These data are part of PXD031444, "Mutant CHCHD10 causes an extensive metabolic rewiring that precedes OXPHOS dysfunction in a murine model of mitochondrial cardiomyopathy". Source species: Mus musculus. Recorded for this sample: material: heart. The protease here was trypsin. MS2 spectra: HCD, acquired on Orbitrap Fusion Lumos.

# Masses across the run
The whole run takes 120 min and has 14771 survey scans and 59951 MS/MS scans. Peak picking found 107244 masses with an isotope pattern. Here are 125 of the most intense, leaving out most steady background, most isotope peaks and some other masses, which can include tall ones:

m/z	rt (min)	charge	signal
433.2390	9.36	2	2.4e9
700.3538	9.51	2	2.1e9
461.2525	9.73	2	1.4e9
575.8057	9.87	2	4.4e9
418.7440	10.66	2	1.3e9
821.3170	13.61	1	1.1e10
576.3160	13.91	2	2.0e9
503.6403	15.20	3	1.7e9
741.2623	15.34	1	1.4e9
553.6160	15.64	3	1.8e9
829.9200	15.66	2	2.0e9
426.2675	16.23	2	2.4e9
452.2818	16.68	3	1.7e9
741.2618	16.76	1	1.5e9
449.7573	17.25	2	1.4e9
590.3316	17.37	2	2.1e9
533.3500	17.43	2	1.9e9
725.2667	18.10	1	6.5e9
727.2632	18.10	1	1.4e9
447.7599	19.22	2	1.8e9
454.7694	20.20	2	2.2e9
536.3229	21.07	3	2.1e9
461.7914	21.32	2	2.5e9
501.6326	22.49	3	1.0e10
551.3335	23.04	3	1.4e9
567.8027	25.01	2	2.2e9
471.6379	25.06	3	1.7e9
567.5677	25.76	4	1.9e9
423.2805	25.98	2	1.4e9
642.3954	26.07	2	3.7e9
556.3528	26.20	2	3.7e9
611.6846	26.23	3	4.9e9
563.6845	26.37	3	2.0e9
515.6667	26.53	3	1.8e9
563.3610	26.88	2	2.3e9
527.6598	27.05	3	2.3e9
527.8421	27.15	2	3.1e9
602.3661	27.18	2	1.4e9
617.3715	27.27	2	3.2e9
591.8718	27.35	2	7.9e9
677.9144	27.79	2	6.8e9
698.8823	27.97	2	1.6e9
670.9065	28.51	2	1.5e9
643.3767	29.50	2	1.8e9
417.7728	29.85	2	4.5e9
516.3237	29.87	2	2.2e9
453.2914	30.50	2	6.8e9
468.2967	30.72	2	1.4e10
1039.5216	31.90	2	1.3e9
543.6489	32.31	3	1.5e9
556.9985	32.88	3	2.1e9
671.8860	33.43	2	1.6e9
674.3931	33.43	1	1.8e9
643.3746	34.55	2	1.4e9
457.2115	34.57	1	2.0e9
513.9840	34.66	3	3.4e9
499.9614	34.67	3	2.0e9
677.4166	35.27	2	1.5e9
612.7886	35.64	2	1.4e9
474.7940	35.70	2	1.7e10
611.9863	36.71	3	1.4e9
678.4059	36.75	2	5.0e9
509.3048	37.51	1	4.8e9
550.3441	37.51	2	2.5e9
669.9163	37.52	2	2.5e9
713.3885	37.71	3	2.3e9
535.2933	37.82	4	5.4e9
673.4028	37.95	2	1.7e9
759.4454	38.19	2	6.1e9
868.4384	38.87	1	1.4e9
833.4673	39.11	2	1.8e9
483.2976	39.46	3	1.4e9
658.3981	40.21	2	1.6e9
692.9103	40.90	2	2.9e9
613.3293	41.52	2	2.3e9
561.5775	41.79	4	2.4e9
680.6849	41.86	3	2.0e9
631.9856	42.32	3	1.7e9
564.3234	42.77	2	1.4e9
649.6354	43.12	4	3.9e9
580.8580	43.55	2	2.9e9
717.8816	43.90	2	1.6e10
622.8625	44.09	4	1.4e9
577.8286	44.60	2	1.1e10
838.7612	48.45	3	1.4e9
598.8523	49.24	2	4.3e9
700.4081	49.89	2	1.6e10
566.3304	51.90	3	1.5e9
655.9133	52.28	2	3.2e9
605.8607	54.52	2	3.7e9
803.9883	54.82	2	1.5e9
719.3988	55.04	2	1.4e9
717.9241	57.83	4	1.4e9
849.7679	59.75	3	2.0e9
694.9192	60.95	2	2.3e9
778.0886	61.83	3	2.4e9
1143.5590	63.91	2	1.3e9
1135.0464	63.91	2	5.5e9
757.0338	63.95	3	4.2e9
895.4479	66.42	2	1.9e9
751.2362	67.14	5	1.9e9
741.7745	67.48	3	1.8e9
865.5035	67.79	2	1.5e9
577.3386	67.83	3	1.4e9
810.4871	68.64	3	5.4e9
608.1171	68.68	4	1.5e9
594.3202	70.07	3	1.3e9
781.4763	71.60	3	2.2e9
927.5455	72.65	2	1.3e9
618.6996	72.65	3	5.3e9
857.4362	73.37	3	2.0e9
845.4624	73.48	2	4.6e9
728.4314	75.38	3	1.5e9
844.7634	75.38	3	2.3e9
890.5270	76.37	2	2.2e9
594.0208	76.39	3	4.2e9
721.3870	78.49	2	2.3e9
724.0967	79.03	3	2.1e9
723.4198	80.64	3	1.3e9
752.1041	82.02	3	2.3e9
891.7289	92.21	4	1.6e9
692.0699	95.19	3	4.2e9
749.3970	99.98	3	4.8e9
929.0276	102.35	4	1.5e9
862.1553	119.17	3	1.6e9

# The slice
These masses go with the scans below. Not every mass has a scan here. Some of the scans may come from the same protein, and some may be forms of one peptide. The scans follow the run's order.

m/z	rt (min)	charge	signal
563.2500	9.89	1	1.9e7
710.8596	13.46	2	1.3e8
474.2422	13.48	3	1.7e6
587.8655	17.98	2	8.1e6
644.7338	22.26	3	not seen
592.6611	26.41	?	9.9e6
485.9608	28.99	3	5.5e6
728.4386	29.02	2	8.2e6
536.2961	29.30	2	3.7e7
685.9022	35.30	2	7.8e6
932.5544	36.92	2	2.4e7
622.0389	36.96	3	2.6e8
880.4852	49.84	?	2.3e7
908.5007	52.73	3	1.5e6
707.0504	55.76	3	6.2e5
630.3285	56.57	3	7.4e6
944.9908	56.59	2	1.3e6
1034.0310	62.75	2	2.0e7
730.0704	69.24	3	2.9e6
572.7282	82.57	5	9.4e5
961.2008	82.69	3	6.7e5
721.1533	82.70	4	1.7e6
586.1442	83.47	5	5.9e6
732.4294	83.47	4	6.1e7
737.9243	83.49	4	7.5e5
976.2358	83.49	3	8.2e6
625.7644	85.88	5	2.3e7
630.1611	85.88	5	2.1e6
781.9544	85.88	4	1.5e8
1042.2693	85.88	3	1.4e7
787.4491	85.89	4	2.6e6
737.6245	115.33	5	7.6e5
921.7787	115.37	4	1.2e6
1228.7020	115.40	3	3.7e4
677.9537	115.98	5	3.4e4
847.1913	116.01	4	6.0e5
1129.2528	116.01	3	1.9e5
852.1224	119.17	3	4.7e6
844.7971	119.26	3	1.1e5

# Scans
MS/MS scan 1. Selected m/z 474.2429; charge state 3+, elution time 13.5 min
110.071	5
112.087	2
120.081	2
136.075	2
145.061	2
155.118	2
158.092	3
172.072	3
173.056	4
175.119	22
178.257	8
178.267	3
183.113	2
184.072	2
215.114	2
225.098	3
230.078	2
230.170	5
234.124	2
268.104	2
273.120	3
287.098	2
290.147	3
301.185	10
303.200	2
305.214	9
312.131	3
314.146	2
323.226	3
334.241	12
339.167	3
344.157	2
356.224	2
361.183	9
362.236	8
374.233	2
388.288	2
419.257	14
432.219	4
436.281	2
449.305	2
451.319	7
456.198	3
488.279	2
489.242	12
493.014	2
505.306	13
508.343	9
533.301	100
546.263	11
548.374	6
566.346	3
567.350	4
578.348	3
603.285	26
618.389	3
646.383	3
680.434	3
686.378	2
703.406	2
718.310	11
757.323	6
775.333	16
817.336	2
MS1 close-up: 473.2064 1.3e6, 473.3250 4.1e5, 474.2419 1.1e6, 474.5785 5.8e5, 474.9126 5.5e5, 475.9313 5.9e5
Candidate peptides:
- [TMTpro]-GGNIGDGGGAADR, 0.99
Source protein: Transitional endoplasmic reticulum ATPase (Vcp, Q01853)
Peak identities: 175.119: y1, 290.147: y2, 361.183: y3, 432.219: y4, 489.242: y5, 546.263: y6, 603.285: y7, 718.310: y8, 775.333: y9, 362.236: b1, 419.257: b2, 533.301: b3, 646.383: b4, 703.406: b5, 158.092: y1-NH3, 273.120: y2-NH3, 344.157: y3-NH3, 757.323: y9-H2O, 686.378: b5-NH3, 334.241: a1, 505.306: a3, 618.389: a4, 145.061: internal-GD-CO, 172.072: internal-GN, 173.056: internal-GD, 230.078: internal-GDG, 287.098: internal-GDGG, 112.087: immonium R-NH3, 305.214: tag ion

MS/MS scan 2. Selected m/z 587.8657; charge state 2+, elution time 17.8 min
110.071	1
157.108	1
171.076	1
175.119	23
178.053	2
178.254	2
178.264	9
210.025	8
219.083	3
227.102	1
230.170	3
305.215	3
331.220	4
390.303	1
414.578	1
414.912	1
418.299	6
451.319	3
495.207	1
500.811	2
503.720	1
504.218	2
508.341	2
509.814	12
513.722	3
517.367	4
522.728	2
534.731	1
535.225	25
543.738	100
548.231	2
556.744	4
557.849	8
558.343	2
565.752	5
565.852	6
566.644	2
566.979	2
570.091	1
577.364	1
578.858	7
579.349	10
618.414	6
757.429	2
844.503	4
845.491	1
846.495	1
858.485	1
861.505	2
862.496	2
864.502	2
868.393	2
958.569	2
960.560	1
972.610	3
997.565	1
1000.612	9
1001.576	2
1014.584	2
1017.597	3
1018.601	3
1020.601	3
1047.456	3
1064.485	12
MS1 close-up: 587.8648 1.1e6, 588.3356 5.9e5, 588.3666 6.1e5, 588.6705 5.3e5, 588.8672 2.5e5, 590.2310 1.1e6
Candidate peptides:
- [TMTpro]-IVTPERR, 0.90
Source protein: Caveolae-associated protein 4 (Cavin4, A2AMM0)
Peak identities: 175.119: y1, 331.220: y2, 757.429: y6, 418.299: b1, 517.367: b2, 618.414: b3, 844.503: b5, 1000.612: b6, 500.811: b6^2, 157.108: y1-H2O, 390.303: a1, 972.610: a6, 578.858: p-H2O^2, 579.349: p-NH3^2, 305.215: tag ion

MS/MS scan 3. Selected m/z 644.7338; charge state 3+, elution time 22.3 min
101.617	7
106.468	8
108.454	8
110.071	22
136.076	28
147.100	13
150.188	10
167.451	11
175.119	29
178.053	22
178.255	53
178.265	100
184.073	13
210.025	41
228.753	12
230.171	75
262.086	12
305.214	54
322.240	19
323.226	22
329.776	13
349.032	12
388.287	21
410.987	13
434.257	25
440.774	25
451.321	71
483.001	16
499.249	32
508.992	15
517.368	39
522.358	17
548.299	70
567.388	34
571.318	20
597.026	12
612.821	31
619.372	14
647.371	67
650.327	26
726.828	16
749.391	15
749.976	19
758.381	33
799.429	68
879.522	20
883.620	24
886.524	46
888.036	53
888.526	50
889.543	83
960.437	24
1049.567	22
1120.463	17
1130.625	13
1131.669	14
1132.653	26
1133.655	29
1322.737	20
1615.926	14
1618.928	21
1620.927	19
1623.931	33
Candidate peptides:
- [TMTpro]-EHIDHIK[TMTpro]K[TMTpro], 0.95
Source protein: Caveolae-associated protein 4 (Cavin4, A2AMM0)
Peak identities: 451.321: y1, 883.620: y2, 567.388: y4^2, 749.976: y7^2, 434.257: b1, 571.318: b2, 799.429: b4, 1049.567: b6, 110.071: immonium H, 305.214: tag ion

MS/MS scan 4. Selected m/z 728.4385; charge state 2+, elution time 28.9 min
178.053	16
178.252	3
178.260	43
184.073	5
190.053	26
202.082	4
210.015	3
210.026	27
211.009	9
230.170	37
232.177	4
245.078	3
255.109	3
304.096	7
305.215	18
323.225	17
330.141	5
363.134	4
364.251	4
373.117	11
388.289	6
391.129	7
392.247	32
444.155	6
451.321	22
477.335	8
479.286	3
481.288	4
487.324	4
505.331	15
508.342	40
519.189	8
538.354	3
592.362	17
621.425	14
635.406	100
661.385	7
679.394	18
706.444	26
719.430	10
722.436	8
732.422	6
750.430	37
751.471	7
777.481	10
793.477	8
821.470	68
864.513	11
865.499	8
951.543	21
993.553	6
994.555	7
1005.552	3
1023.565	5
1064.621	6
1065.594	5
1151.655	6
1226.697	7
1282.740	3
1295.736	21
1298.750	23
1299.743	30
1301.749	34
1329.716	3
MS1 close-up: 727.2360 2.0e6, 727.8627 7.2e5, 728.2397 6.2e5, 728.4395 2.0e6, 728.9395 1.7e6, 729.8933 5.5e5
Candidate peptides:
- [TMTpro]-SISSAAPSK[TMTpro], 0.99
Source protein: Caveolae-associated protein 4 (Cavin4, A2AMM0)
Peak identities: 451.321: y1, 538.354: y2, 635.406: y3, 706.444: y4, 777.481: y5, 864.513: y6, 951.543: y7, 1064.621: y8, 392.247: b1, 505.331: b2, 592.362: b3, 679.394: b4, 750.430: b5, 821.470: b6, 1005.552: b8, 487.324: b2-H2O, 661.385: b4-H2O, 732.422: b5-H2O, 364.251: a1, 477.335: a2, 722.436: a5, 793.477: a6, 719.430: p-H2O^2, 305.215: tag ion

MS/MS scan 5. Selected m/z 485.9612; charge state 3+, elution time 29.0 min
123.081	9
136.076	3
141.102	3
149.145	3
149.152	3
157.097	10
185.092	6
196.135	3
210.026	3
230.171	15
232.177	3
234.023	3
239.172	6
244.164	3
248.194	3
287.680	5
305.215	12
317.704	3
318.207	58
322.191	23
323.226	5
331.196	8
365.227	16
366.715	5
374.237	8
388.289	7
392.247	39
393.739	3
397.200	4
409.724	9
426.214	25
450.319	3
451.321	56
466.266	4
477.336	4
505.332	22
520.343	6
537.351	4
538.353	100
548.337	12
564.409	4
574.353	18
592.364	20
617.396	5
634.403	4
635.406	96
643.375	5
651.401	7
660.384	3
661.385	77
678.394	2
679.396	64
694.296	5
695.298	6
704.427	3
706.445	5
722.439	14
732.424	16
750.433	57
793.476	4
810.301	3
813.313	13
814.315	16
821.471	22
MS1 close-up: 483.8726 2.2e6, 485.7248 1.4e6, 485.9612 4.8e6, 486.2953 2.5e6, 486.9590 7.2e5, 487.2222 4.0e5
Same neutral mass as scan 4, in a different charge state and at about the same time. Shared peaks include that scan's b3, b4, b5, b6, y1, y2, y3 and y4.
Candidate peptides:
- [TMTpro]-SISSAAPSK[TMTpro], 0.99
Source protein: Caveolae-associated protein 4 (Cavin4, A2AMM0)
Peak identities: 451.321: y1, 538.353: y2, 635.406: y3, 318.207: y3^2, 706.445: y4, 392.247: b1, 505.332: b2, 592.364: b3, 679.396: b4, 750.433: b5, 821.471: b6, 520.343: y2-H2O, 617.396: y3-H2O, 574.353: b3-H2O, 661.385: b4-H2O, 732.424: b5-H2O, 477.336: a2, 651.401: a4, 722.439: a5, 793.476: a6, 157.097: internal-PS-CO, 185.092: internal-PS, 305.215: tag ion

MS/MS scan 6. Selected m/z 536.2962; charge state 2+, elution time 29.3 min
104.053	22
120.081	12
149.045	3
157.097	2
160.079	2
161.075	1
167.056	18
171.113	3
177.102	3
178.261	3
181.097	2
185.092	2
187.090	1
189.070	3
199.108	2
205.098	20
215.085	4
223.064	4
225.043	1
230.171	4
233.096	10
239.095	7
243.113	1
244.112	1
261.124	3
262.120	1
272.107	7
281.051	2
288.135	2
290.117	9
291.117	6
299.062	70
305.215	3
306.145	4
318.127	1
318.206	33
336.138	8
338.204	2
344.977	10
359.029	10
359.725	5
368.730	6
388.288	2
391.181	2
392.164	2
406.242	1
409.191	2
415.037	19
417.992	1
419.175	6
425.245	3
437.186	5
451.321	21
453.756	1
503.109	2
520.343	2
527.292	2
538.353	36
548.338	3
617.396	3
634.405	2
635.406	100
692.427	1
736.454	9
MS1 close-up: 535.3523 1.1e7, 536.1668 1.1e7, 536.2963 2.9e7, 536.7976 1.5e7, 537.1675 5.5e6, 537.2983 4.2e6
Candidate peptides:
- FGMTPSK[TMTpro], 0.98
Source protein: Transitional endoplasmic reticulum ATPase (Vcp, Q01853)
Peak identities: 451.321: y1, 538.353: y2, 635.406: y3, 736.454: y4, 368.730: y4^2, 205.098: b2, 336.138: b3, 437.186: b4, 520.343: y2-H2O, 617.396: y3-H2O, 359.725: y4-H2O^2, 425.245: y5-H2O^2, 453.756: y6-H2O^2, 318.127: b3-H2O, 419.175: b4-H2O, 177.102: a2, 409.191: a4, 527.292: p-H2O^2, 157.097: internal-PS-CO, 161.075: internal-GM-CO, 171.113: internal-TP-CO, 181.097: internal-TP-H2O, 185.092: internal-PS, 189.070: internal-GM, 199.108: internal-TP, 215.085: internal-MT-H2O, 233.096: internal-MT, 272.107: internal-GMT-H2O, 290.117: internal-GMT, 104.053: immonium M, 120.081: immonium F, 305.215: tag ion

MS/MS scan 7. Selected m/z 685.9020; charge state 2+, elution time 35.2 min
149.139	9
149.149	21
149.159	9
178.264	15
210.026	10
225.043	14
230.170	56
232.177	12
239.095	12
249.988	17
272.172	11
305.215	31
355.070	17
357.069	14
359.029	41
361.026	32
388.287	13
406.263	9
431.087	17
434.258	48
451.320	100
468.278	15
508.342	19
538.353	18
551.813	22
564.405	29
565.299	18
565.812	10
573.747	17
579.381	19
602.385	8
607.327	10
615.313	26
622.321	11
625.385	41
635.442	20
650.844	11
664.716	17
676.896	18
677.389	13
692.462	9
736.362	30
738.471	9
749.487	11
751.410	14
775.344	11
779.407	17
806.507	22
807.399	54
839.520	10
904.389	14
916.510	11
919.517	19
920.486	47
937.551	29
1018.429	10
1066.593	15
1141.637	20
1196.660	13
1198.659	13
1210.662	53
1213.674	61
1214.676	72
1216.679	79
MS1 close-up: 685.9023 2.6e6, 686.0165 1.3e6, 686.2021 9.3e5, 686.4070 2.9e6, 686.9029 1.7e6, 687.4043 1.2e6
Candidate peptides:
- [TMTpro]-EMGNAIK[TMTpro], 0.99
Source protein: Caveolae-associated protein 4 (Cavin4, A2AMM0)
Peak identities: 451.320: y1, 564.405: y2, 635.442: y3, 749.487: y4, 806.507: y5, 937.551: y6, 434.258: b1, 565.299: b2, 622.321: b3, 736.362: b4, 807.399: b5, 920.486: b6, 406.263: a1, 779.407: a5, 676.896: p-H2O^2, 677.389: p-NH3^2, 305.215: tag ion
Probable co-eluting peptide: [TMTpro]-YM[Oxidation]C[Carbamidomethyl]ENQATISSK[TMTpro]/3 at m/z 686.02, with 538.353: y2, 615.313: b2, 625.385: y3, 738.471: y4, 775.344: b3, 839.520: y5, 904.389: b4, 1018.429: b5

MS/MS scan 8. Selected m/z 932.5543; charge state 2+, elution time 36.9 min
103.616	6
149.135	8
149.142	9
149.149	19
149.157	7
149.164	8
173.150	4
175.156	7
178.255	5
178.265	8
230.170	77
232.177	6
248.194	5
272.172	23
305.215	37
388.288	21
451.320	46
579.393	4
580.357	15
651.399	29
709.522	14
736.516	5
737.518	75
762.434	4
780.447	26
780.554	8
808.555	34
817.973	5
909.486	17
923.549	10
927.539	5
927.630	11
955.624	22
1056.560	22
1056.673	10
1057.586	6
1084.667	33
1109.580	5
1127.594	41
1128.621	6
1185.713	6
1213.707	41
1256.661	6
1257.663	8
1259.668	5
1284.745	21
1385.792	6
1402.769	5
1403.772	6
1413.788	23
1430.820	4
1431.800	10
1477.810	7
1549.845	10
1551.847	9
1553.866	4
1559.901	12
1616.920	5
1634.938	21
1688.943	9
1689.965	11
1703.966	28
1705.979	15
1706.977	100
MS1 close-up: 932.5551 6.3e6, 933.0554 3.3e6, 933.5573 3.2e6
Candidate peptides:
- [TMTpro]-K[TMTpro]AFEEAEK[TMTpro], 0.99
Source protein: Transitional endoplasmic reticulum ATPase (Vcp, Q01853)
Peak identities: 451.320: y1, 580.357: y2, 651.399: y3, 780.447: y4, 909.486: y5, 1056.560: y6, 1127.594: y7, 737.518: b1, 808.555: b2, 955.624: b3, 1084.667: b4, 1213.707: b5, 1284.745: b6, 1413.788: b7, 762.434: y4-H2O, 1109.580: y7-H2O, 709.522: a1, 780.554: a2, 927.630: a3, 1056.673: a4, 1185.713: a5, 1385.792: a7, 923.549: p-H2O^2, 305.215: tag ion

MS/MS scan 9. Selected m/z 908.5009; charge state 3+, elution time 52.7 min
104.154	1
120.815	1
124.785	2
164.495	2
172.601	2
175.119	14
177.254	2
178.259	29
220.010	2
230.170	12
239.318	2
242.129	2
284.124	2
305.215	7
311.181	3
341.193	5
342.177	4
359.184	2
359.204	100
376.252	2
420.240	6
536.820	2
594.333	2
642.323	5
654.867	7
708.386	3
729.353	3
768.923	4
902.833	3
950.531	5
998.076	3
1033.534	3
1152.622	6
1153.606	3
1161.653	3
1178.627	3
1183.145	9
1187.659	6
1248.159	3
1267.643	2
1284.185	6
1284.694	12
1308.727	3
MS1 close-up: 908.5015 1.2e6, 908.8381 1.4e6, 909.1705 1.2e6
Candidate peptides:
- [TMTpro]-DGK[TMTpro]YDLDFK[TMTpro]SPADPSR, 0.99
Source protein: Gamma-enolase (Eno2, P17183)
Peak identities: 175.119: y1, 359.204: y3, 642.323: y6, 729.353: y7, 1161.653: y8, 1308.727: y9, 654.867: y9^2, 768.923: y11^2, 1152.622: y15^2, 420.240: b1, 536.820: b4^2, 1187.659: b5, 594.333: b5^2, 708.386: b7^2, 998.076: b9^2, 1183.145: b13^2, 341.193: y3-H2O, 342.177: y3-NH3, 902.833: p-NH3^3, 284.124: internal-PAD, 305.215: tag ion

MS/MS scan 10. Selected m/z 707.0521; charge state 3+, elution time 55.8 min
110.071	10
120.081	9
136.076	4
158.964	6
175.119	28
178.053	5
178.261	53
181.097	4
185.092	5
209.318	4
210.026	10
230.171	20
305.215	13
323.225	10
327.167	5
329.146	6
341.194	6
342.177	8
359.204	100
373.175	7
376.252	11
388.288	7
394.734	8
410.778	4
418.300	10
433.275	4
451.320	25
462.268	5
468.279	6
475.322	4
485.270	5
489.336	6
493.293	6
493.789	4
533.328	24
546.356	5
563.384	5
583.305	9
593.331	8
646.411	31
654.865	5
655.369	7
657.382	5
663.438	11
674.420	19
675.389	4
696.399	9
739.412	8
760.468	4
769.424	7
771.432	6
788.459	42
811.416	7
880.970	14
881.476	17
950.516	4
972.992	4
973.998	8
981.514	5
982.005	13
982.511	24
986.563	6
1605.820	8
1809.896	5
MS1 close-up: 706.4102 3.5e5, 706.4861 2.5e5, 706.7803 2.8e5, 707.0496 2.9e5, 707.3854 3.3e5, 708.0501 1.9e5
Against scan 9, the neutral mass is about 604.35 Da lighter. The peaks in common include scan 9's y1, y3 and y9^2. Moved by the same mass, divided by the ion's charge: scan 9's b5 to 583.305 (b2 here), b13^2 to 880.970 (b10^2 here).
Candidate peptides:
- [TMTpro]-YDLDFK[TMTpro]SPADPSR, 0.85
Source protein: Gamma-enolase (Eno2, P17183)
Peak identities: 175.119: y1, 359.204: y3, 654.865: y9^2, 468.279: b1, 583.305: b2, 811.416: b4, 739.412: b7^2, 880.970: b10^2, 341.194: y3-H2O, 342.177: y3-NH3, 120.081: immonium F, 136.076: immonium Y, 305.215: tag ion, 655.369: y9^2 iso1, 881.476: b10^2 iso1

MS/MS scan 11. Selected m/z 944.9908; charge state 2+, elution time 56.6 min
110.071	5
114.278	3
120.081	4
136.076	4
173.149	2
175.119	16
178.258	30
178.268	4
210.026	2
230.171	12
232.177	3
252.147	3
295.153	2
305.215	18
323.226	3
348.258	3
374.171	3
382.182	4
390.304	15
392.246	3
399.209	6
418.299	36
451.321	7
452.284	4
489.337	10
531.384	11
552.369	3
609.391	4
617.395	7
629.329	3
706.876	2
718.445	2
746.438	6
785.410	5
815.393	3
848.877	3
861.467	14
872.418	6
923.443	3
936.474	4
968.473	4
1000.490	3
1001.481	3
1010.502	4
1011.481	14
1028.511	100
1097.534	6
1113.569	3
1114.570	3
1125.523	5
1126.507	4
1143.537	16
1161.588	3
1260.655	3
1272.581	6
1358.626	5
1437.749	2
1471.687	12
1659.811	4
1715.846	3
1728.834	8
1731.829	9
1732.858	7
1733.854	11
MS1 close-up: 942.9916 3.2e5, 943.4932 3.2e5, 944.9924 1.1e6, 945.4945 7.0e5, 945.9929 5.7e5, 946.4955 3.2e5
Candidate peptides:
- [TMTpro]-LAQEN[Deamidated]GWGVMVSHR, 0.99
Source protein: Gamma-enolase (Eno2, P17183)
Peak identities: 175.119: y1, 399.209: y3, 785.410: y7, 1028.511: y9, 1143.537: y10, 1272.581: y11, 1471.687: y13, 418.299: b1, 489.337: b2, 617.395: b3, 746.438: b4, 861.467: b5, 1161.588: b8, 1260.655: b9, 295.153: y2-NH3, 382.182: y3-NH3, 1010.502: y9-H2O, 1011.481: y9-NH3, 1125.523: y10-H2O, 1126.507: y10-NH3, 390.304: a1, 718.445: a4, 936.474: p-NH3^2, 110.071: immonium H, 305.215: tag ion

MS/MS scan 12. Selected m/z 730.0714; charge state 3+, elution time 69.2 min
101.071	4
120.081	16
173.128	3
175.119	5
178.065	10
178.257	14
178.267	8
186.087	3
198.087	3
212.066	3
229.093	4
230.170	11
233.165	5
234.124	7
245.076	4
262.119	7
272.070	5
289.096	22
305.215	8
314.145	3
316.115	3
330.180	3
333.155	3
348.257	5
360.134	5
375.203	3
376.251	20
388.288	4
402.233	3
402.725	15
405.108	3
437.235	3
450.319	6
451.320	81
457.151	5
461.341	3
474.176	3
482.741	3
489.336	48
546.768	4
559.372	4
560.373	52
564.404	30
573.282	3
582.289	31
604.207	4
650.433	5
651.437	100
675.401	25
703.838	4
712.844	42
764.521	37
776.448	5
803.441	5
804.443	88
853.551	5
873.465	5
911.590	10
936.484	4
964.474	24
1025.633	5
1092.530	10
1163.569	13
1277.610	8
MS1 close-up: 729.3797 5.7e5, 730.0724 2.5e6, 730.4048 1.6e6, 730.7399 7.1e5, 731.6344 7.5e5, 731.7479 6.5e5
Candidate peptides:
- [TMTpro]-AIAN[Deamidated]EC[Carbamidomethyl]QANFISIK[TMTpro], 0.99
Source protein: Transitional endoplasmic reticulum ATPase (Vcp, Q01853)
Peak identities: 451.320: y1, 564.404: y2, 651.437: y3, 764.521: y4, 911.590: y5, 1025.633: y6, 376.251: b1, 489.336: b2, 560.373: b3, 675.401: b4, 804.443: b5, 964.474: b6, 1092.530: b7, 1163.569: b8, 1277.610: b9, 348.257: a1, 461.341: a2, 776.448: a5, 936.484: a6, 186.087: internal-AN, 234.124: internal-NF-CO, 245.076: internal-N[Deamidated]E, 262.119: internal-NF, 289.096: internal-C[Carbamidomethyl]Q, 314.145: internal-QAN, 316.115: internal-AN[Deamidated]E, 333.155: internal-ANF, 360.134: internal-C[Carbamidomethyl]QA, 375.203: internal-NFI, 405.108: internal-N[Deamidated]EC[Carbamidomethyl], 474.176: internal-C[Carbamidomethyl]QAN, 101.071: immonium Q, 120.081: immonium F, 305.215: tag ion

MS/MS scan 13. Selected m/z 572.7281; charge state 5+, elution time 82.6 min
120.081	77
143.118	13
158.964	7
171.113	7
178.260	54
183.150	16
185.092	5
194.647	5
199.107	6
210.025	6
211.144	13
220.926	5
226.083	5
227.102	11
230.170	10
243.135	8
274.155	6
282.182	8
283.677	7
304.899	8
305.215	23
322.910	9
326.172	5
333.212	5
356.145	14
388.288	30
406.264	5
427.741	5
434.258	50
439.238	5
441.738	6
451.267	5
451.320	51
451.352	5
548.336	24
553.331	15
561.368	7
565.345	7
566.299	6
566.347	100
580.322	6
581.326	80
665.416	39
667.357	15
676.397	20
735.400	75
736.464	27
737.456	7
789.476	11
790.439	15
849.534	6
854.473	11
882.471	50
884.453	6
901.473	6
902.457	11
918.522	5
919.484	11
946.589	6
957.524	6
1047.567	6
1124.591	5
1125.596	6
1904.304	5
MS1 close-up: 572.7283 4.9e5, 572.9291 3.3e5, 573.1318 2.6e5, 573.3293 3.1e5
Candidate peptides:
- [TMTpro]-EFPGFLENQK[TMTpro]DPLAVDK[TMTpro], 0.99
Source protein: Protein S100-A10 (S100a10, P08207)
Peak identities: 451.320: y1, 566.347: y2, 283.677: y2^2, 665.416: y3, 333.212: y3^2, 849.534: y5, 946.589: y6, 434.258: b1, 581.326: b2, 735.400: b4, 882.471: b5, 1124.591: b7, 957.524: b11^2, 548.336: y2-H2O, 406.264: a1, 553.331: a2, 854.473: a5, 143.118: internal-AV-CO, 171.113: internal-AV, 183.150: internal-PL-CO, 211.144: internal-PL, 243.135: internal-LE, 282.182: internal-PLA, 326.172: internal-DPL, 561.368: internal-QK[TMTpro], 676.397: internal-QK[TMTpro]D, 790.439: internal-NQK[TMTpro]D, 120.081: immonium F, 305.215: tag ion, 1125.596: b7 iso1

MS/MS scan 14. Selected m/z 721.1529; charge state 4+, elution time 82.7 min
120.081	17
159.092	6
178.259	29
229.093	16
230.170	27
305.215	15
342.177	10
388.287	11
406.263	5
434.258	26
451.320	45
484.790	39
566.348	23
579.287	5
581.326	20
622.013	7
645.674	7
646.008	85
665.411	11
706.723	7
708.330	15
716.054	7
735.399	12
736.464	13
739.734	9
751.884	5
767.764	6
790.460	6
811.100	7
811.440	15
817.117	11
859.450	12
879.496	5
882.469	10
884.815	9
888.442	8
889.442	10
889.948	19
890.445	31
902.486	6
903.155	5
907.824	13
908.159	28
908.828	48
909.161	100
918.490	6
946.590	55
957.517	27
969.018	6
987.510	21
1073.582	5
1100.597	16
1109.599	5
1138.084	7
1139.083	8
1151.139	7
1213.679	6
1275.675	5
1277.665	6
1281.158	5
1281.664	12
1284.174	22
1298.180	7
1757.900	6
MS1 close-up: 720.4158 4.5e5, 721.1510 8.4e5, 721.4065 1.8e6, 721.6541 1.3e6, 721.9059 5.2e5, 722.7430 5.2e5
Relative to scan 13, the neutral mass is about 21.98 Da heavier. Shared peaks include that scan's b1, b2, b4, b5, y1, y2, y3 and y6.
Candidate peptides:
- [TMTpro]-EFPGFLENQK[TMTpro]DPLAVDK[TMTpro] with a sodium ion in place of a proton (+21.982 Da); the site is not settled, 0.90
Source protein: Protein S100-A10 (S100a10, P08207)
Peak identities: 451.320: y1, 566.348: y2, 665.411: y3, 946.590: y6, 1151.139: y15^2, 767.764: y15^3, 434.258: b1, 581.326: b2, 735.399: b4, 882.469: b5, 1073.582: b13^2, 406.263: a1, 120.081: immonium F, 305.215: tag ion

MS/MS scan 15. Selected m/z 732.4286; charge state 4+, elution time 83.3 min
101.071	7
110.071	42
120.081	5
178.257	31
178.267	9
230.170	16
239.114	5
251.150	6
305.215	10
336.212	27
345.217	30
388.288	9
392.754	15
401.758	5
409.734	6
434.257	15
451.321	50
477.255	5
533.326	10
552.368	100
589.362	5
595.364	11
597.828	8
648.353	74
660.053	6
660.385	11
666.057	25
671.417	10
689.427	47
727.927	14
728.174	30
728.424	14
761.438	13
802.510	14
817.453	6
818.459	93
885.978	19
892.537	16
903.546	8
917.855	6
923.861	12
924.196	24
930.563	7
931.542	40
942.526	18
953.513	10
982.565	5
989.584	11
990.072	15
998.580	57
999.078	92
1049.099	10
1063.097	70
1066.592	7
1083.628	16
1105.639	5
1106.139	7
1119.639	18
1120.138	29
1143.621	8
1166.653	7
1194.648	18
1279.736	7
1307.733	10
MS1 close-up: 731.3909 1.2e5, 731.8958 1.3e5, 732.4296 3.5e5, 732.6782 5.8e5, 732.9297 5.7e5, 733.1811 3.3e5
Candidate peptides:
- [TMTpro]-EVDIGIPDATGRLEILQIHTK[TMTpro], 0.99
Source protein: Transitional endoplasmic reticulum ATPase (Vcp, Q01853)
Peak identities: 451.321: y1, 552.368: y2, 689.427: y3, 345.217: y3^2, 802.510: y4, 401.758: y4^2, 930.563: y5, 892.537: y13^2, 595.364: y13^3, 998.580: y15^2, 666.057: y15^3, 1083.628: y17^2, 434.257: b1, 533.326: b2, 648.353: b3, 761.438: b4, 818.459: b5, 931.542: b6, 1143.621: b8, 885.978: b14^2, 942.526: b15^2, 1063.097: b17^2, 1119.639: b18^2, 671.417: y3-H2O, 336.212: y3-H2O^2, 392.754: y4-H2O^2, 989.584: y15-H2O^2, 903.546: a6, 727.927: p-H2O^4, 728.174: p-NH3^4, 239.114: internal-HT, 251.150: internal-IH, 101.071: immonium Q, 110.071: immonium H, 305.215: tag ion, 728.424: p-NH3^4 iso1, 999.078: y15^2 iso1, 1120.138: b18^2 iso1

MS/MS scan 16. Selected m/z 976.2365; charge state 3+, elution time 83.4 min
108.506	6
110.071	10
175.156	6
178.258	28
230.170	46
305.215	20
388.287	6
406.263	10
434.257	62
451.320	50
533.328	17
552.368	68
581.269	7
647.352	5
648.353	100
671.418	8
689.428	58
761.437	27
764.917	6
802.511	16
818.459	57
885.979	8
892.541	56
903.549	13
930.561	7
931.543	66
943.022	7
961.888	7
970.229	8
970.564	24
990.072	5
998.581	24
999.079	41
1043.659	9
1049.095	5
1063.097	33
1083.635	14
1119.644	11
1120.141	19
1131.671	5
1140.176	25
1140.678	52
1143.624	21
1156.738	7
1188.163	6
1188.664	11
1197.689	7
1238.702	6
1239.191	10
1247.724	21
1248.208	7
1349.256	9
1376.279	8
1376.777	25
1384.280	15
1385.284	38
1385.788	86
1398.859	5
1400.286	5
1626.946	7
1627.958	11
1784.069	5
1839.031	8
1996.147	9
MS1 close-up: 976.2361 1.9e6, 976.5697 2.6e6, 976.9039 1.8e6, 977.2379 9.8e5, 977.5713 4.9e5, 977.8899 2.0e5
Same neutral mass as scan 15, at another charge and at about the same time. Recurring here: that scan's b18^2, y1, y2, y3, y4, y13^2, y15^2 and y17^2.
Candidate peptides:
- [TMTpro]-EVDIGIPDATGRLEILQIHTK[TMTpro], 0.99
Source protein: Transitional endoplasmic reticulum ATPase (Vcp, Q01853)
Peak identities: 451.320: y1, 552.368: y2, 689.428: y3, 802.511: y4, 1043.659: y6, 1156.738: y7, 1398.859: y9, 1784.069: y13, 892.541: y13^2, 1996.147: y15, 998.581: y15^2, 1083.635: y17^2, 1140.176: y18^2, 1197.689: y19^2, 434.257: b1, 533.328: b2, 648.353: b3, 761.437: b4, 818.459: b5, 931.543: b6, 1143.624: b8, 764.917: b12^2, 885.979: b14^2, 1063.097: b17^2, 1119.644: b18^2, 1188.163: b19^2, 1238.702: b20^2, 671.418: y3-H2O, 1131.671: y18-NH3^2, 406.263: a1, 903.549: a6, 970.229: p-H2O^3, 970.564: p-NH3^3, 110.071: immonium H, 305.215: tag ion, 999.079: y15^2 iso1, 1120.141: b18^2 iso1, 1140.678: y18^2 iso1, 1188.664: b19^2 iso1

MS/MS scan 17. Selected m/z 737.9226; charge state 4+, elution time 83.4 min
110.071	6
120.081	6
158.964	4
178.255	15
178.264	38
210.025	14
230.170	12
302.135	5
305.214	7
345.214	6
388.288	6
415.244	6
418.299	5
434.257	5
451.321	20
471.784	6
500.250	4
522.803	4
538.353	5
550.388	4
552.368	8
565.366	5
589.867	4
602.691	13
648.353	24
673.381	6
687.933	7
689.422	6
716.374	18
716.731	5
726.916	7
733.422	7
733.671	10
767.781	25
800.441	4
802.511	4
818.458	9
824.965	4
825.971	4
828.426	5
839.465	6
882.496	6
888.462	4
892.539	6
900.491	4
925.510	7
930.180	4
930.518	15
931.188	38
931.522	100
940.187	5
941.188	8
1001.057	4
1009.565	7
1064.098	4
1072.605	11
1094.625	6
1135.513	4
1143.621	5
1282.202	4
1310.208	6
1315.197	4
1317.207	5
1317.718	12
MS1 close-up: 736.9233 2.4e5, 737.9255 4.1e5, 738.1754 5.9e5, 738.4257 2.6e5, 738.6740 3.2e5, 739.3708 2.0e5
Candidate peptides: none found

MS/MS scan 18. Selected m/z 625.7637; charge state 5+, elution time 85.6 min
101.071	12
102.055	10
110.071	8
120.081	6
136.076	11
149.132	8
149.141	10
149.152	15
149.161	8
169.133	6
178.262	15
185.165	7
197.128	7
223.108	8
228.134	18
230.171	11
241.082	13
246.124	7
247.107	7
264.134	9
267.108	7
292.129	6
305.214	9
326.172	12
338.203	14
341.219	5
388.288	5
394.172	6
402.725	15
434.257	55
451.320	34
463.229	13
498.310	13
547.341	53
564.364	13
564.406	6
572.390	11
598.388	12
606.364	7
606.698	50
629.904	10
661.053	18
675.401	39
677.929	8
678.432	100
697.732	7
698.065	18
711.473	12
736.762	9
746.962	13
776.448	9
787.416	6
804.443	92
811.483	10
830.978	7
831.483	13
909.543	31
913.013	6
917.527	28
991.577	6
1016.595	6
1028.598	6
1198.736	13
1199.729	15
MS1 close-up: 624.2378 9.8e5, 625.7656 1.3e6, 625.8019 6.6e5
Candidate peptides:
- [TMTpro]-ELQELVQYPVEHPDK[TMTpro]FLK[TMTpro], 0.99
Source protein: Transitional endoplasmic reticulum ATPase (Vcp, Q01853)
Peak identities: 451.320: y1, 564.406: y2, 711.473: y3, 572.390: y4^2, 629.904: y5^2, 678.432: y6^2, 746.962: y7^2, 498.310: y7^3, 811.483: y8^2, 909.543: y10^2, 606.698: y10^3, 661.053: y11^3, 736.762: y13^3, 434.257: b1, 547.341: b2, 675.401: b3, 804.443: b4, 917.527: b5, 1016.595: b6, 787.416: b4-NH3, 776.448: a4, 169.133: internal-PV-CO, 197.128: internal-PV, 228.134: internal-VQ, 264.134: internal-QY-CO, 267.108: internal-EH, 292.129: internal-QY, 326.172: internal-PVE, 341.219: internal-LVQ, 463.229: internal-PVEH, 101.071: immonium Q, 102.055: immonium E, 110.071: immonium H, 120.081: immonium F, 136.076: immonium Y, 305.214: tag ion

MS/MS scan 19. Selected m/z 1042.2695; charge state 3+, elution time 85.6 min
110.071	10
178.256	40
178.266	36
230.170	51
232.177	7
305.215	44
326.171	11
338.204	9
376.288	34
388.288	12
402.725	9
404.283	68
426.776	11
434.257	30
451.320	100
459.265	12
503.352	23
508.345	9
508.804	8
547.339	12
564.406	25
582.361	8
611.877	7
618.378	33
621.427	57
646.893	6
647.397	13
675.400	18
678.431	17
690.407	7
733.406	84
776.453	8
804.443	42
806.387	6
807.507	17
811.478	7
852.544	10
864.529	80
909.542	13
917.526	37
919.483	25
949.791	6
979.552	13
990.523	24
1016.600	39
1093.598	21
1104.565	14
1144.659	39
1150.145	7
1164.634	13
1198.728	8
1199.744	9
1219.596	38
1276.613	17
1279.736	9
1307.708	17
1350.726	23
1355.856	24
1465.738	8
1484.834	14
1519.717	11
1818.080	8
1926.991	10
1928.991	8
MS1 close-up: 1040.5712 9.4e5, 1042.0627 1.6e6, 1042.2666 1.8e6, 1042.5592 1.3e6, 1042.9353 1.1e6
The same neutral mass as scan 18, at another charge and at about the same time. The peaks in common include scan 18's b4, b5, b6, y1, y2, y6^2, y8^2 and y10^2.
Candidate peptides:
- [TMTpro]-ELQELVQYPVEHPDK[TMTpro]FLK[TMTpro], 0.99
Source protein: Transitional endoplasmic reticulum ATPase (Vcp, Q01853)
Peak identities: 451.320: y1, 564.406: y2, 1355.856: y6, 678.431: y6^2, 811.478: y8^2, 1818.080: y10, 909.542: y10^2, 434.257: b1, 547.339: b2, 675.400: b3, 804.443: b4, 917.526: b5, 1016.600: b6, 1144.659: b7, 1307.708: b8, 776.453: a4, 326.171: internal-PVE, 110.071: immonium H, 305.215: tag ion

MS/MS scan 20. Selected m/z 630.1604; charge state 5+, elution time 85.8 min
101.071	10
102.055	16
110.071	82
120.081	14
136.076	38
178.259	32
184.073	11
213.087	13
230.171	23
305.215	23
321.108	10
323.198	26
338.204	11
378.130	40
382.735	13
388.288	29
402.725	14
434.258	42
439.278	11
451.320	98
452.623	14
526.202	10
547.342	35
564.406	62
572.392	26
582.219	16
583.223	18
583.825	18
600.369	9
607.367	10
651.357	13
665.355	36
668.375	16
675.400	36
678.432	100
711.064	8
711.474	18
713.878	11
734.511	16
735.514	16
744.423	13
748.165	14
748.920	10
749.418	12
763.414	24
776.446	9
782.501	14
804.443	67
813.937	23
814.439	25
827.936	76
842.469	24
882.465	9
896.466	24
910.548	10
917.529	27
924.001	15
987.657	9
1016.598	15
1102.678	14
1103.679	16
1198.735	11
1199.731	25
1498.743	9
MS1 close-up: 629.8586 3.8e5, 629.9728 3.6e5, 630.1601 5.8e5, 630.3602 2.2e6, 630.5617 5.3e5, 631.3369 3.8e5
Relative to scan 19, this peptide measures about 21.98 Da heavier. Recurring here: scan 19's b2, b3, b4, b5, b6, y1, y2 and y6^2.
Candidate peptides:
- [TMTpro]-ELQELVQYPVEHPDK[TMTpro]FLK[TMTpro] with a sodium ion in place of a proton (+21.982 Da); the site is not settled, 0.90
Source protein: Transitional endoplasmic reticulum ATPase (Vcp, Q01853)
Peak identities: 451.320: y1, 564.406: y2, 711.474: y3, 572.392: y4^2, 678.432: y6^2, 452.623: y6^3, 668.375: y11^3, 711.064: y12^3, 434.258: b1, 547.342: b2, 675.400: b3, 804.443: b4, 917.529: b5, 1016.598: b6, 896.466: b12^2, 776.446: a4, 213.087: internal-PD, 101.071: immonium Q, 102.055: immonium E, 110.071: immonium H, 120.081: immonium F, 136.076: immonium Y, 305.215: tag ion

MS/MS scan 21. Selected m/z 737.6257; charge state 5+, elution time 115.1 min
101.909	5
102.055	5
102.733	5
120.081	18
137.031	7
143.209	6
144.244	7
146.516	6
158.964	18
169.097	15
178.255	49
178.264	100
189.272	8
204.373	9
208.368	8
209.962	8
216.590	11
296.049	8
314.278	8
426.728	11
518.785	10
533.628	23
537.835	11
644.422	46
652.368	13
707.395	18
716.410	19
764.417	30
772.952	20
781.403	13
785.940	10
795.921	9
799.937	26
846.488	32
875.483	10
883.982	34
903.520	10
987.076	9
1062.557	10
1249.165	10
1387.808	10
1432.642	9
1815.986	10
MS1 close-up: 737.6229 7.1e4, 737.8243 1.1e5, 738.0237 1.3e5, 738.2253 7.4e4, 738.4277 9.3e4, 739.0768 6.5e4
Candidate peptides:
- [TMTpro]-AFEEAEK[TMTpro]NAPAIIFIDELDAIAPK[TMTpro]R, 0.90
Source protein: Transitional endoplasmic reticulum ATPase (Vcp, Q01853)
Peak identities: 537.835: y7^2, 716.410: y10^2, 772.952: y11^2, 846.488: y12^2, 652.368: b3, 781.403: b4, 707.395: b7^2, 764.417: b8^2, 799.937: b9^2, 883.982: b11^2, 1249.165: b17^2, 102.055: immonium E, 120.081: immonium F

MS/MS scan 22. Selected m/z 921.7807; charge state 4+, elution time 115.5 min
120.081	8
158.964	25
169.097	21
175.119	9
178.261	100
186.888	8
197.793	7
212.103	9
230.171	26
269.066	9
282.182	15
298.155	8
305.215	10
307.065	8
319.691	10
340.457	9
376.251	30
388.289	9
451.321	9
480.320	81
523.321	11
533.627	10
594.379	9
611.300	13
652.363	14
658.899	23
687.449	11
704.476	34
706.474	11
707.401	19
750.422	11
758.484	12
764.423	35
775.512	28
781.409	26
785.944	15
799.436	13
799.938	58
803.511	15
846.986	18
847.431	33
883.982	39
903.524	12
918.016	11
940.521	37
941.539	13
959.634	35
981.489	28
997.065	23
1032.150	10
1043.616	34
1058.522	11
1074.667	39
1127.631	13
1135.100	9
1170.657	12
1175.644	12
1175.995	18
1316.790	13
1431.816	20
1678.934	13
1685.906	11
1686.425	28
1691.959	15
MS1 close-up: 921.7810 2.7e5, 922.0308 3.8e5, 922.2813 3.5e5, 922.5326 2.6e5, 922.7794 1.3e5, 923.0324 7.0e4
Same neutral mass as scan 21, at another charge and at about the same time. Shared peaks include that scan's b3, b4, b7^2, b8^2, b9^2 and b11^2.
Candidate peptides:
- [TMTpro]-AFEEAEK[TMTpro]NAPAIIFIDELDAIAPK[TMTpro]R, 0.99
Source protein: Transitional endoplasmic reticulum ATPase (Vcp, Q01853)
Peak identities: 175.119: y1, 704.476: y3, 775.512: y4, 959.634: y6, 480.320: y6^2, 1074.667: y7, 594.379: y8^2, 1316.790: y9, 658.899: y9^2, 1431.816: y10, 1691.959: y12, 1043.616: y16^2, 376.251: b1, 523.321: b2, 652.363: b3, 781.409: b4, 981.489: b6, 707.401: b7^2, 764.423: b8^2, 799.938: b9^2, 883.982: b11^2, 940.521: b12^2, 997.065: b13^2, 1170.657: b24^3, 687.449: y3-NH3, 758.484: y4-NH3, 1127.631: y18-NH3^2, 1175.644: b16-H2O^2, 169.097: internal-AP, 282.182: internal-PAI, 120.081: immonium F, 305.215: tag ion

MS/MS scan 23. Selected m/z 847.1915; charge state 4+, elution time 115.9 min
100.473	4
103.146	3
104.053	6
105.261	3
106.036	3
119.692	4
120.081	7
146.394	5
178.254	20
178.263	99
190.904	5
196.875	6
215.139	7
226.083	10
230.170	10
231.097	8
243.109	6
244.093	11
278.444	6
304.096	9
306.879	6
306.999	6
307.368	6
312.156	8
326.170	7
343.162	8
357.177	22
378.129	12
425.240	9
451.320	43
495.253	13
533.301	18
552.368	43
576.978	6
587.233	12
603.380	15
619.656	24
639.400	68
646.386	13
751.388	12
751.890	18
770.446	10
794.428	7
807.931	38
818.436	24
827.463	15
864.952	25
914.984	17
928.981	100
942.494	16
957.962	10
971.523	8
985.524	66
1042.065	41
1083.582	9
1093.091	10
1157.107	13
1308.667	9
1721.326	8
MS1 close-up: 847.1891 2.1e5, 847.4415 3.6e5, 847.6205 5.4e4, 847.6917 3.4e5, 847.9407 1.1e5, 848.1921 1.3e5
Candidate peptides:
- [TMTpro]-GGNIGDGGGAADRVINQILTEMDGMSTK[TMTpro], 0.99
Source protein: Transitional endoplasmic reticulum ATPase (Vcp, Q01853)
Peak identities: 451.320: y1, 552.368: y2, 639.400: y3, 770.446: y4, 827.463: y5, 942.494: y6, 533.301: b3, 646.386: b4, 818.436: b6, 751.388: b14^2, 807.931: b15^2, 864.952: b16^2, 928.981: b17^2, 985.524: b18^2, 1042.065: b19^2, 1157.107: b21^2, 1308.667: b24^2, 1083.582: b20-H2O^2, 215.139: internal-LT, 231.097: internal-TE, 243.109: internal-NQ, 304.096: internal-MDG, 343.162: internal-IGDG, 104.053: immonium M, 751.890: b14^2 iso1

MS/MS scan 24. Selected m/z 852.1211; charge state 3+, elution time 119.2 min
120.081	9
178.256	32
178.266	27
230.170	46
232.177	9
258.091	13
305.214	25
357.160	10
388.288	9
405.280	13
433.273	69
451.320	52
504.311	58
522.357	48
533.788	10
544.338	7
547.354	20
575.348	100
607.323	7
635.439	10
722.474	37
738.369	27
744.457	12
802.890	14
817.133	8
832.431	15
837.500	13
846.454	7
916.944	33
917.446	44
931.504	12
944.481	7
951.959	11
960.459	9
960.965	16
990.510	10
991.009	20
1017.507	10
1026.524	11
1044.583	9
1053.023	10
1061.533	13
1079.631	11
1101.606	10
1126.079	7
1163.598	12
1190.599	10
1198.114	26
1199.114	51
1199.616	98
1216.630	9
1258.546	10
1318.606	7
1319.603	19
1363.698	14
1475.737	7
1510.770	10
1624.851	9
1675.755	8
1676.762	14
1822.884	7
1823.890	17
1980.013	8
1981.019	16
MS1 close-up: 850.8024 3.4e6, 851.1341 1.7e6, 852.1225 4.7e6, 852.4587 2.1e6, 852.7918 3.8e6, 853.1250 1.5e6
Candidate peptides:
- [TMTpro]-QAAPC[Carbamidomethyl]VLFFDELDSIAK[TMTpro] plus a sodium ion in place of a proton (+21.982 Da), site not determined, 0.90
Source protein: Transitional endoplasmic reticulum ATPase (Vcp, Q01853)
Peak identities: 451.320: y1, 522.357: y2, 635.439: y3, 722.474: y4, 837.500: y5, 1079.631: y7, 1216.630: y8, 1363.698: y9, 1510.770: y10, 1980.013: y14, 990.510: y14^2, 433.273: b1, 504.311: b2, 575.348: b3, 832.431: b5, 931.504: b6, 1044.583: b7, 1475.737: b10, 1199.616: y8-NH3, 1017.507: y15-NH3^2, 1053.023: y16-NH3^2, 405.280: a1, 547.354: a3, 846.454: p-NH3^3, 258.091: internal-PC[Carbamidomethyl], 357.160: internal-PC[Carbamidomethyl]V, 120.081: immonium F, 305.214: tag ion, 991.009: y14^2 iso1, 1981.019: y14 iso1

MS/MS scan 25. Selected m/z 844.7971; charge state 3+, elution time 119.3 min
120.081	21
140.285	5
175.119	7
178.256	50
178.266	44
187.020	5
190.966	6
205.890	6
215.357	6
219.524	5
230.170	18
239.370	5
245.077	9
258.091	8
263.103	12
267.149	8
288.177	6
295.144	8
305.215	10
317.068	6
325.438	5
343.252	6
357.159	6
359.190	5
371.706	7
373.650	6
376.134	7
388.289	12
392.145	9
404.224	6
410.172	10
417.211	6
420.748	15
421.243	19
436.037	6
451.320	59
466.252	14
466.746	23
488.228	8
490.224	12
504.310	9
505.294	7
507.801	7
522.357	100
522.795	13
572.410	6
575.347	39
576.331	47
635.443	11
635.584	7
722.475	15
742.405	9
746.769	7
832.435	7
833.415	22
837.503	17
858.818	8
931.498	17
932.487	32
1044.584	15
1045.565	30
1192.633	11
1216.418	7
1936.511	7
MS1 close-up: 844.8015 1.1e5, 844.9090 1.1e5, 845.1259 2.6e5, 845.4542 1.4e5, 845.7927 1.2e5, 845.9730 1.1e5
Against scan 24, the neutral mass is about 21.97 Da lighter. Recurring here: scan 24's b5, b6, b7, y1, y2, y3, y4 and y5.
Candidate peptides:
- [TMTpro]-QAAPC[Carbamidomethyl]VLFFDELDSIAK[TMTpro], 0.99
Source protein: Transitional endoplasmic reticulum ATPase (Vcp, Q01853)
Peak identities: 451.320: y1, 522.357: y2, 635.443: y3, 722.475: y4, 837.503: y5, 504.310: b2, 575.347: b3, 832.435: b5, 931.498: b6, 1044.584: b7, 357.159: internal-PC[Carbamidomethyl]V, 392.145: internal-FDE, 410.172: internal-FFD, 120.081: immonium F, 305.215: tag ion

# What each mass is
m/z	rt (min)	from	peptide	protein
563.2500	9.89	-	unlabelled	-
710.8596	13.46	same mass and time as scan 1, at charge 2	[TMTpro]-GGNIGDGGGAADR	Vcp
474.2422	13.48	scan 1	[TMTpro]-GGNIGDGGGAADR	Vcp
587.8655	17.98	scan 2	[TMTpro]-IVTPERR	Cavin4
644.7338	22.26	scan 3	[TMTpro]-EHIDHIK[TMTpro]K[TMTpro]	Cavin4
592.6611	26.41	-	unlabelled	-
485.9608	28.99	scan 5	[TMTpro]-SISSAAPSK[TMTpro]	Cavin4
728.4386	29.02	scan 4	[TMTpro]-SISSAAPSK[TMTpro]	Cavin4
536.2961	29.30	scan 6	FGMTPSK[TMTpro]	Vcp
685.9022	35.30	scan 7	[TMTpro]-EMGNAIK[TMTpro]	Cavin4
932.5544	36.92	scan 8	[TMTpro]-K[TMTpro]AFEEAEK[TMTpro]	Vcp
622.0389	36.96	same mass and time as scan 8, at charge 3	[TMTpro]-K[TMTpro]AFEEAEK[TMTpro]	Vcp
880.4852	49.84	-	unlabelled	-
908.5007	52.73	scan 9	[TMTpro]-DGK[TMTpro]YDLDFK[TMTpro]SPADPSR	Eno2
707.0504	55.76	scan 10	[TMTpro]-YDLDFK[TMTpro]SPADPSR	Eno2
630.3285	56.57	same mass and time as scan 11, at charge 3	[TMTpro]-LAQEN[Deamidated]GWGVMVSHR	Eno2
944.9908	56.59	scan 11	[TMTpro]-LAQEN[Deamidated]GWGVMVSHR	Eno2
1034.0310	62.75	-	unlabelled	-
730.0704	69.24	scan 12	[TMTpro]-AIAN[Deamidated]EC[Carbamidomethyl]QANFISIK[TMTpro]	Vcp
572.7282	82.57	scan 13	[TMTpro]-EFPGFLENQK[TMTpro]DPLAVDK[TMTpro]	S100a10
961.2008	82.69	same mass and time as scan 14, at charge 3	[TMTpro]-EFPGFLENQK[TMTpro]DPLAVDK[TMTpro] and a sodium ion in place of a proton (+21.982 Da), position not fixed by the fragments	S100a10
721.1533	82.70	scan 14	[TMTpro]-EFPGFLENQK[TMTpro]DPLAVDK[TMTpro] with a sodium ion in place of a proton (+21.982 Da) (unlocalised)	S100a10
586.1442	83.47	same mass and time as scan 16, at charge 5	[TMTpro]-EVDIGIPDATGRLEILQIHTK[TMTpro]	Vcp
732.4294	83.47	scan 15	[TMTpro]-EVDIGIPDATGRLEILQIHTK[TMTpro]	Vcp
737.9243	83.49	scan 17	unlabelled	-
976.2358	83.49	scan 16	[TMTpro]-EVDIGIPDATGRLEILQIHTK[TMTpro]	Vcp
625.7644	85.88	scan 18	[TMTpro]-ELQELVQYPVEHPDK[TMTpro]FLK[TMTpro]	Vcp
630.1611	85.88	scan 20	[TMTpro]-ELQELVQYPVEHPDK[TMTpro]FLK[TMTpro] + a sodium ion in place of a proton (+21.982 Da) (site open)	Vcp
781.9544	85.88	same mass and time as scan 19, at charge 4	[TMTpro]-ELQELVQYPVEHPDK[TMTpro]FLK[TMTpro]	Vcp
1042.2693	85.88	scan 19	[TMTpro]-ELQELVQYPVEHPDK[TMTpro]FLK[TMTpro]	Vcp
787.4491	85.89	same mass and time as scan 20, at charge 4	[TMTpro]-ELQELVQYPVEHPDK[TMTpro]FLK[TMTpro] with a sodium ion in place of a proton (+21.982 Da); the site is not settled	Vcp
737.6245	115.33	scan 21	[TMTpro]-AFEEAEK[TMTpro]NAPAIIFIDELDAIAPK[TMTpro]R	Vcp
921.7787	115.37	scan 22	[TMTpro]-AFEEAEK[TMTpro]NAPAIIFIDELDAIAPK[TMTpro]R	Vcp
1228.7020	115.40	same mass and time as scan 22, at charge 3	[TMTpro]-AFEEAEK[TMTpro]NAPAIIFIDELDAIAPK[TMTpro]R	Vcp
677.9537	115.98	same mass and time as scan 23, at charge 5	[TMTpro]-GGNIGDGGGAADRVINQILTEMDGMSTK[TMTpro]	Vcp
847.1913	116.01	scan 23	[TMTpro]-GGNIGDGGGAADRVINQILTEMDGMSTK[TMTpro]	Vcp
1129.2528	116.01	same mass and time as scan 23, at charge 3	[TMTpro]-GGNIGDGGGAADRVINQILTEMDGMSTK[TMTpro]	Vcp
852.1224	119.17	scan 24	[TMTpro]-QAAPC[Carbamidomethyl]VLFFDELDSIAK[TMTpro], carrying a sodium ion in place of a proton (+21.982 Da) at an undetermined site	Vcp
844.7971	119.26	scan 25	[TMTpro]-QAAPC[Carbamidomethyl]VLFFDELDSIAK[TMTpro]	Vcp

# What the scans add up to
- Scans 1, 6, 8, 12, 15, 16, 18, 19, 20, 21, 22, 23, 24 and 25: 9 peptides of Transitional endoplasmic reticulum ATPase (Vcp, Q01853). These scans cover residues 288-313, 366-386, 488-512, 530-543, 568-584 and 587-614 of its 806 residues.
- Scans 2, 3, 4, 5 and 7: 4 peptides of Caveolae-associated protein 4 (Cavin4, A2AMM0). These scans cover residues 60-66, 192-199, 224-230 and 257-265 of its 362 residues.
- Scans 9, 10 and 11: 3 peptides of Gamma-enolase (Eno2, P17183). These scans cover residues 254-269 and 359-372 of its 434 residues.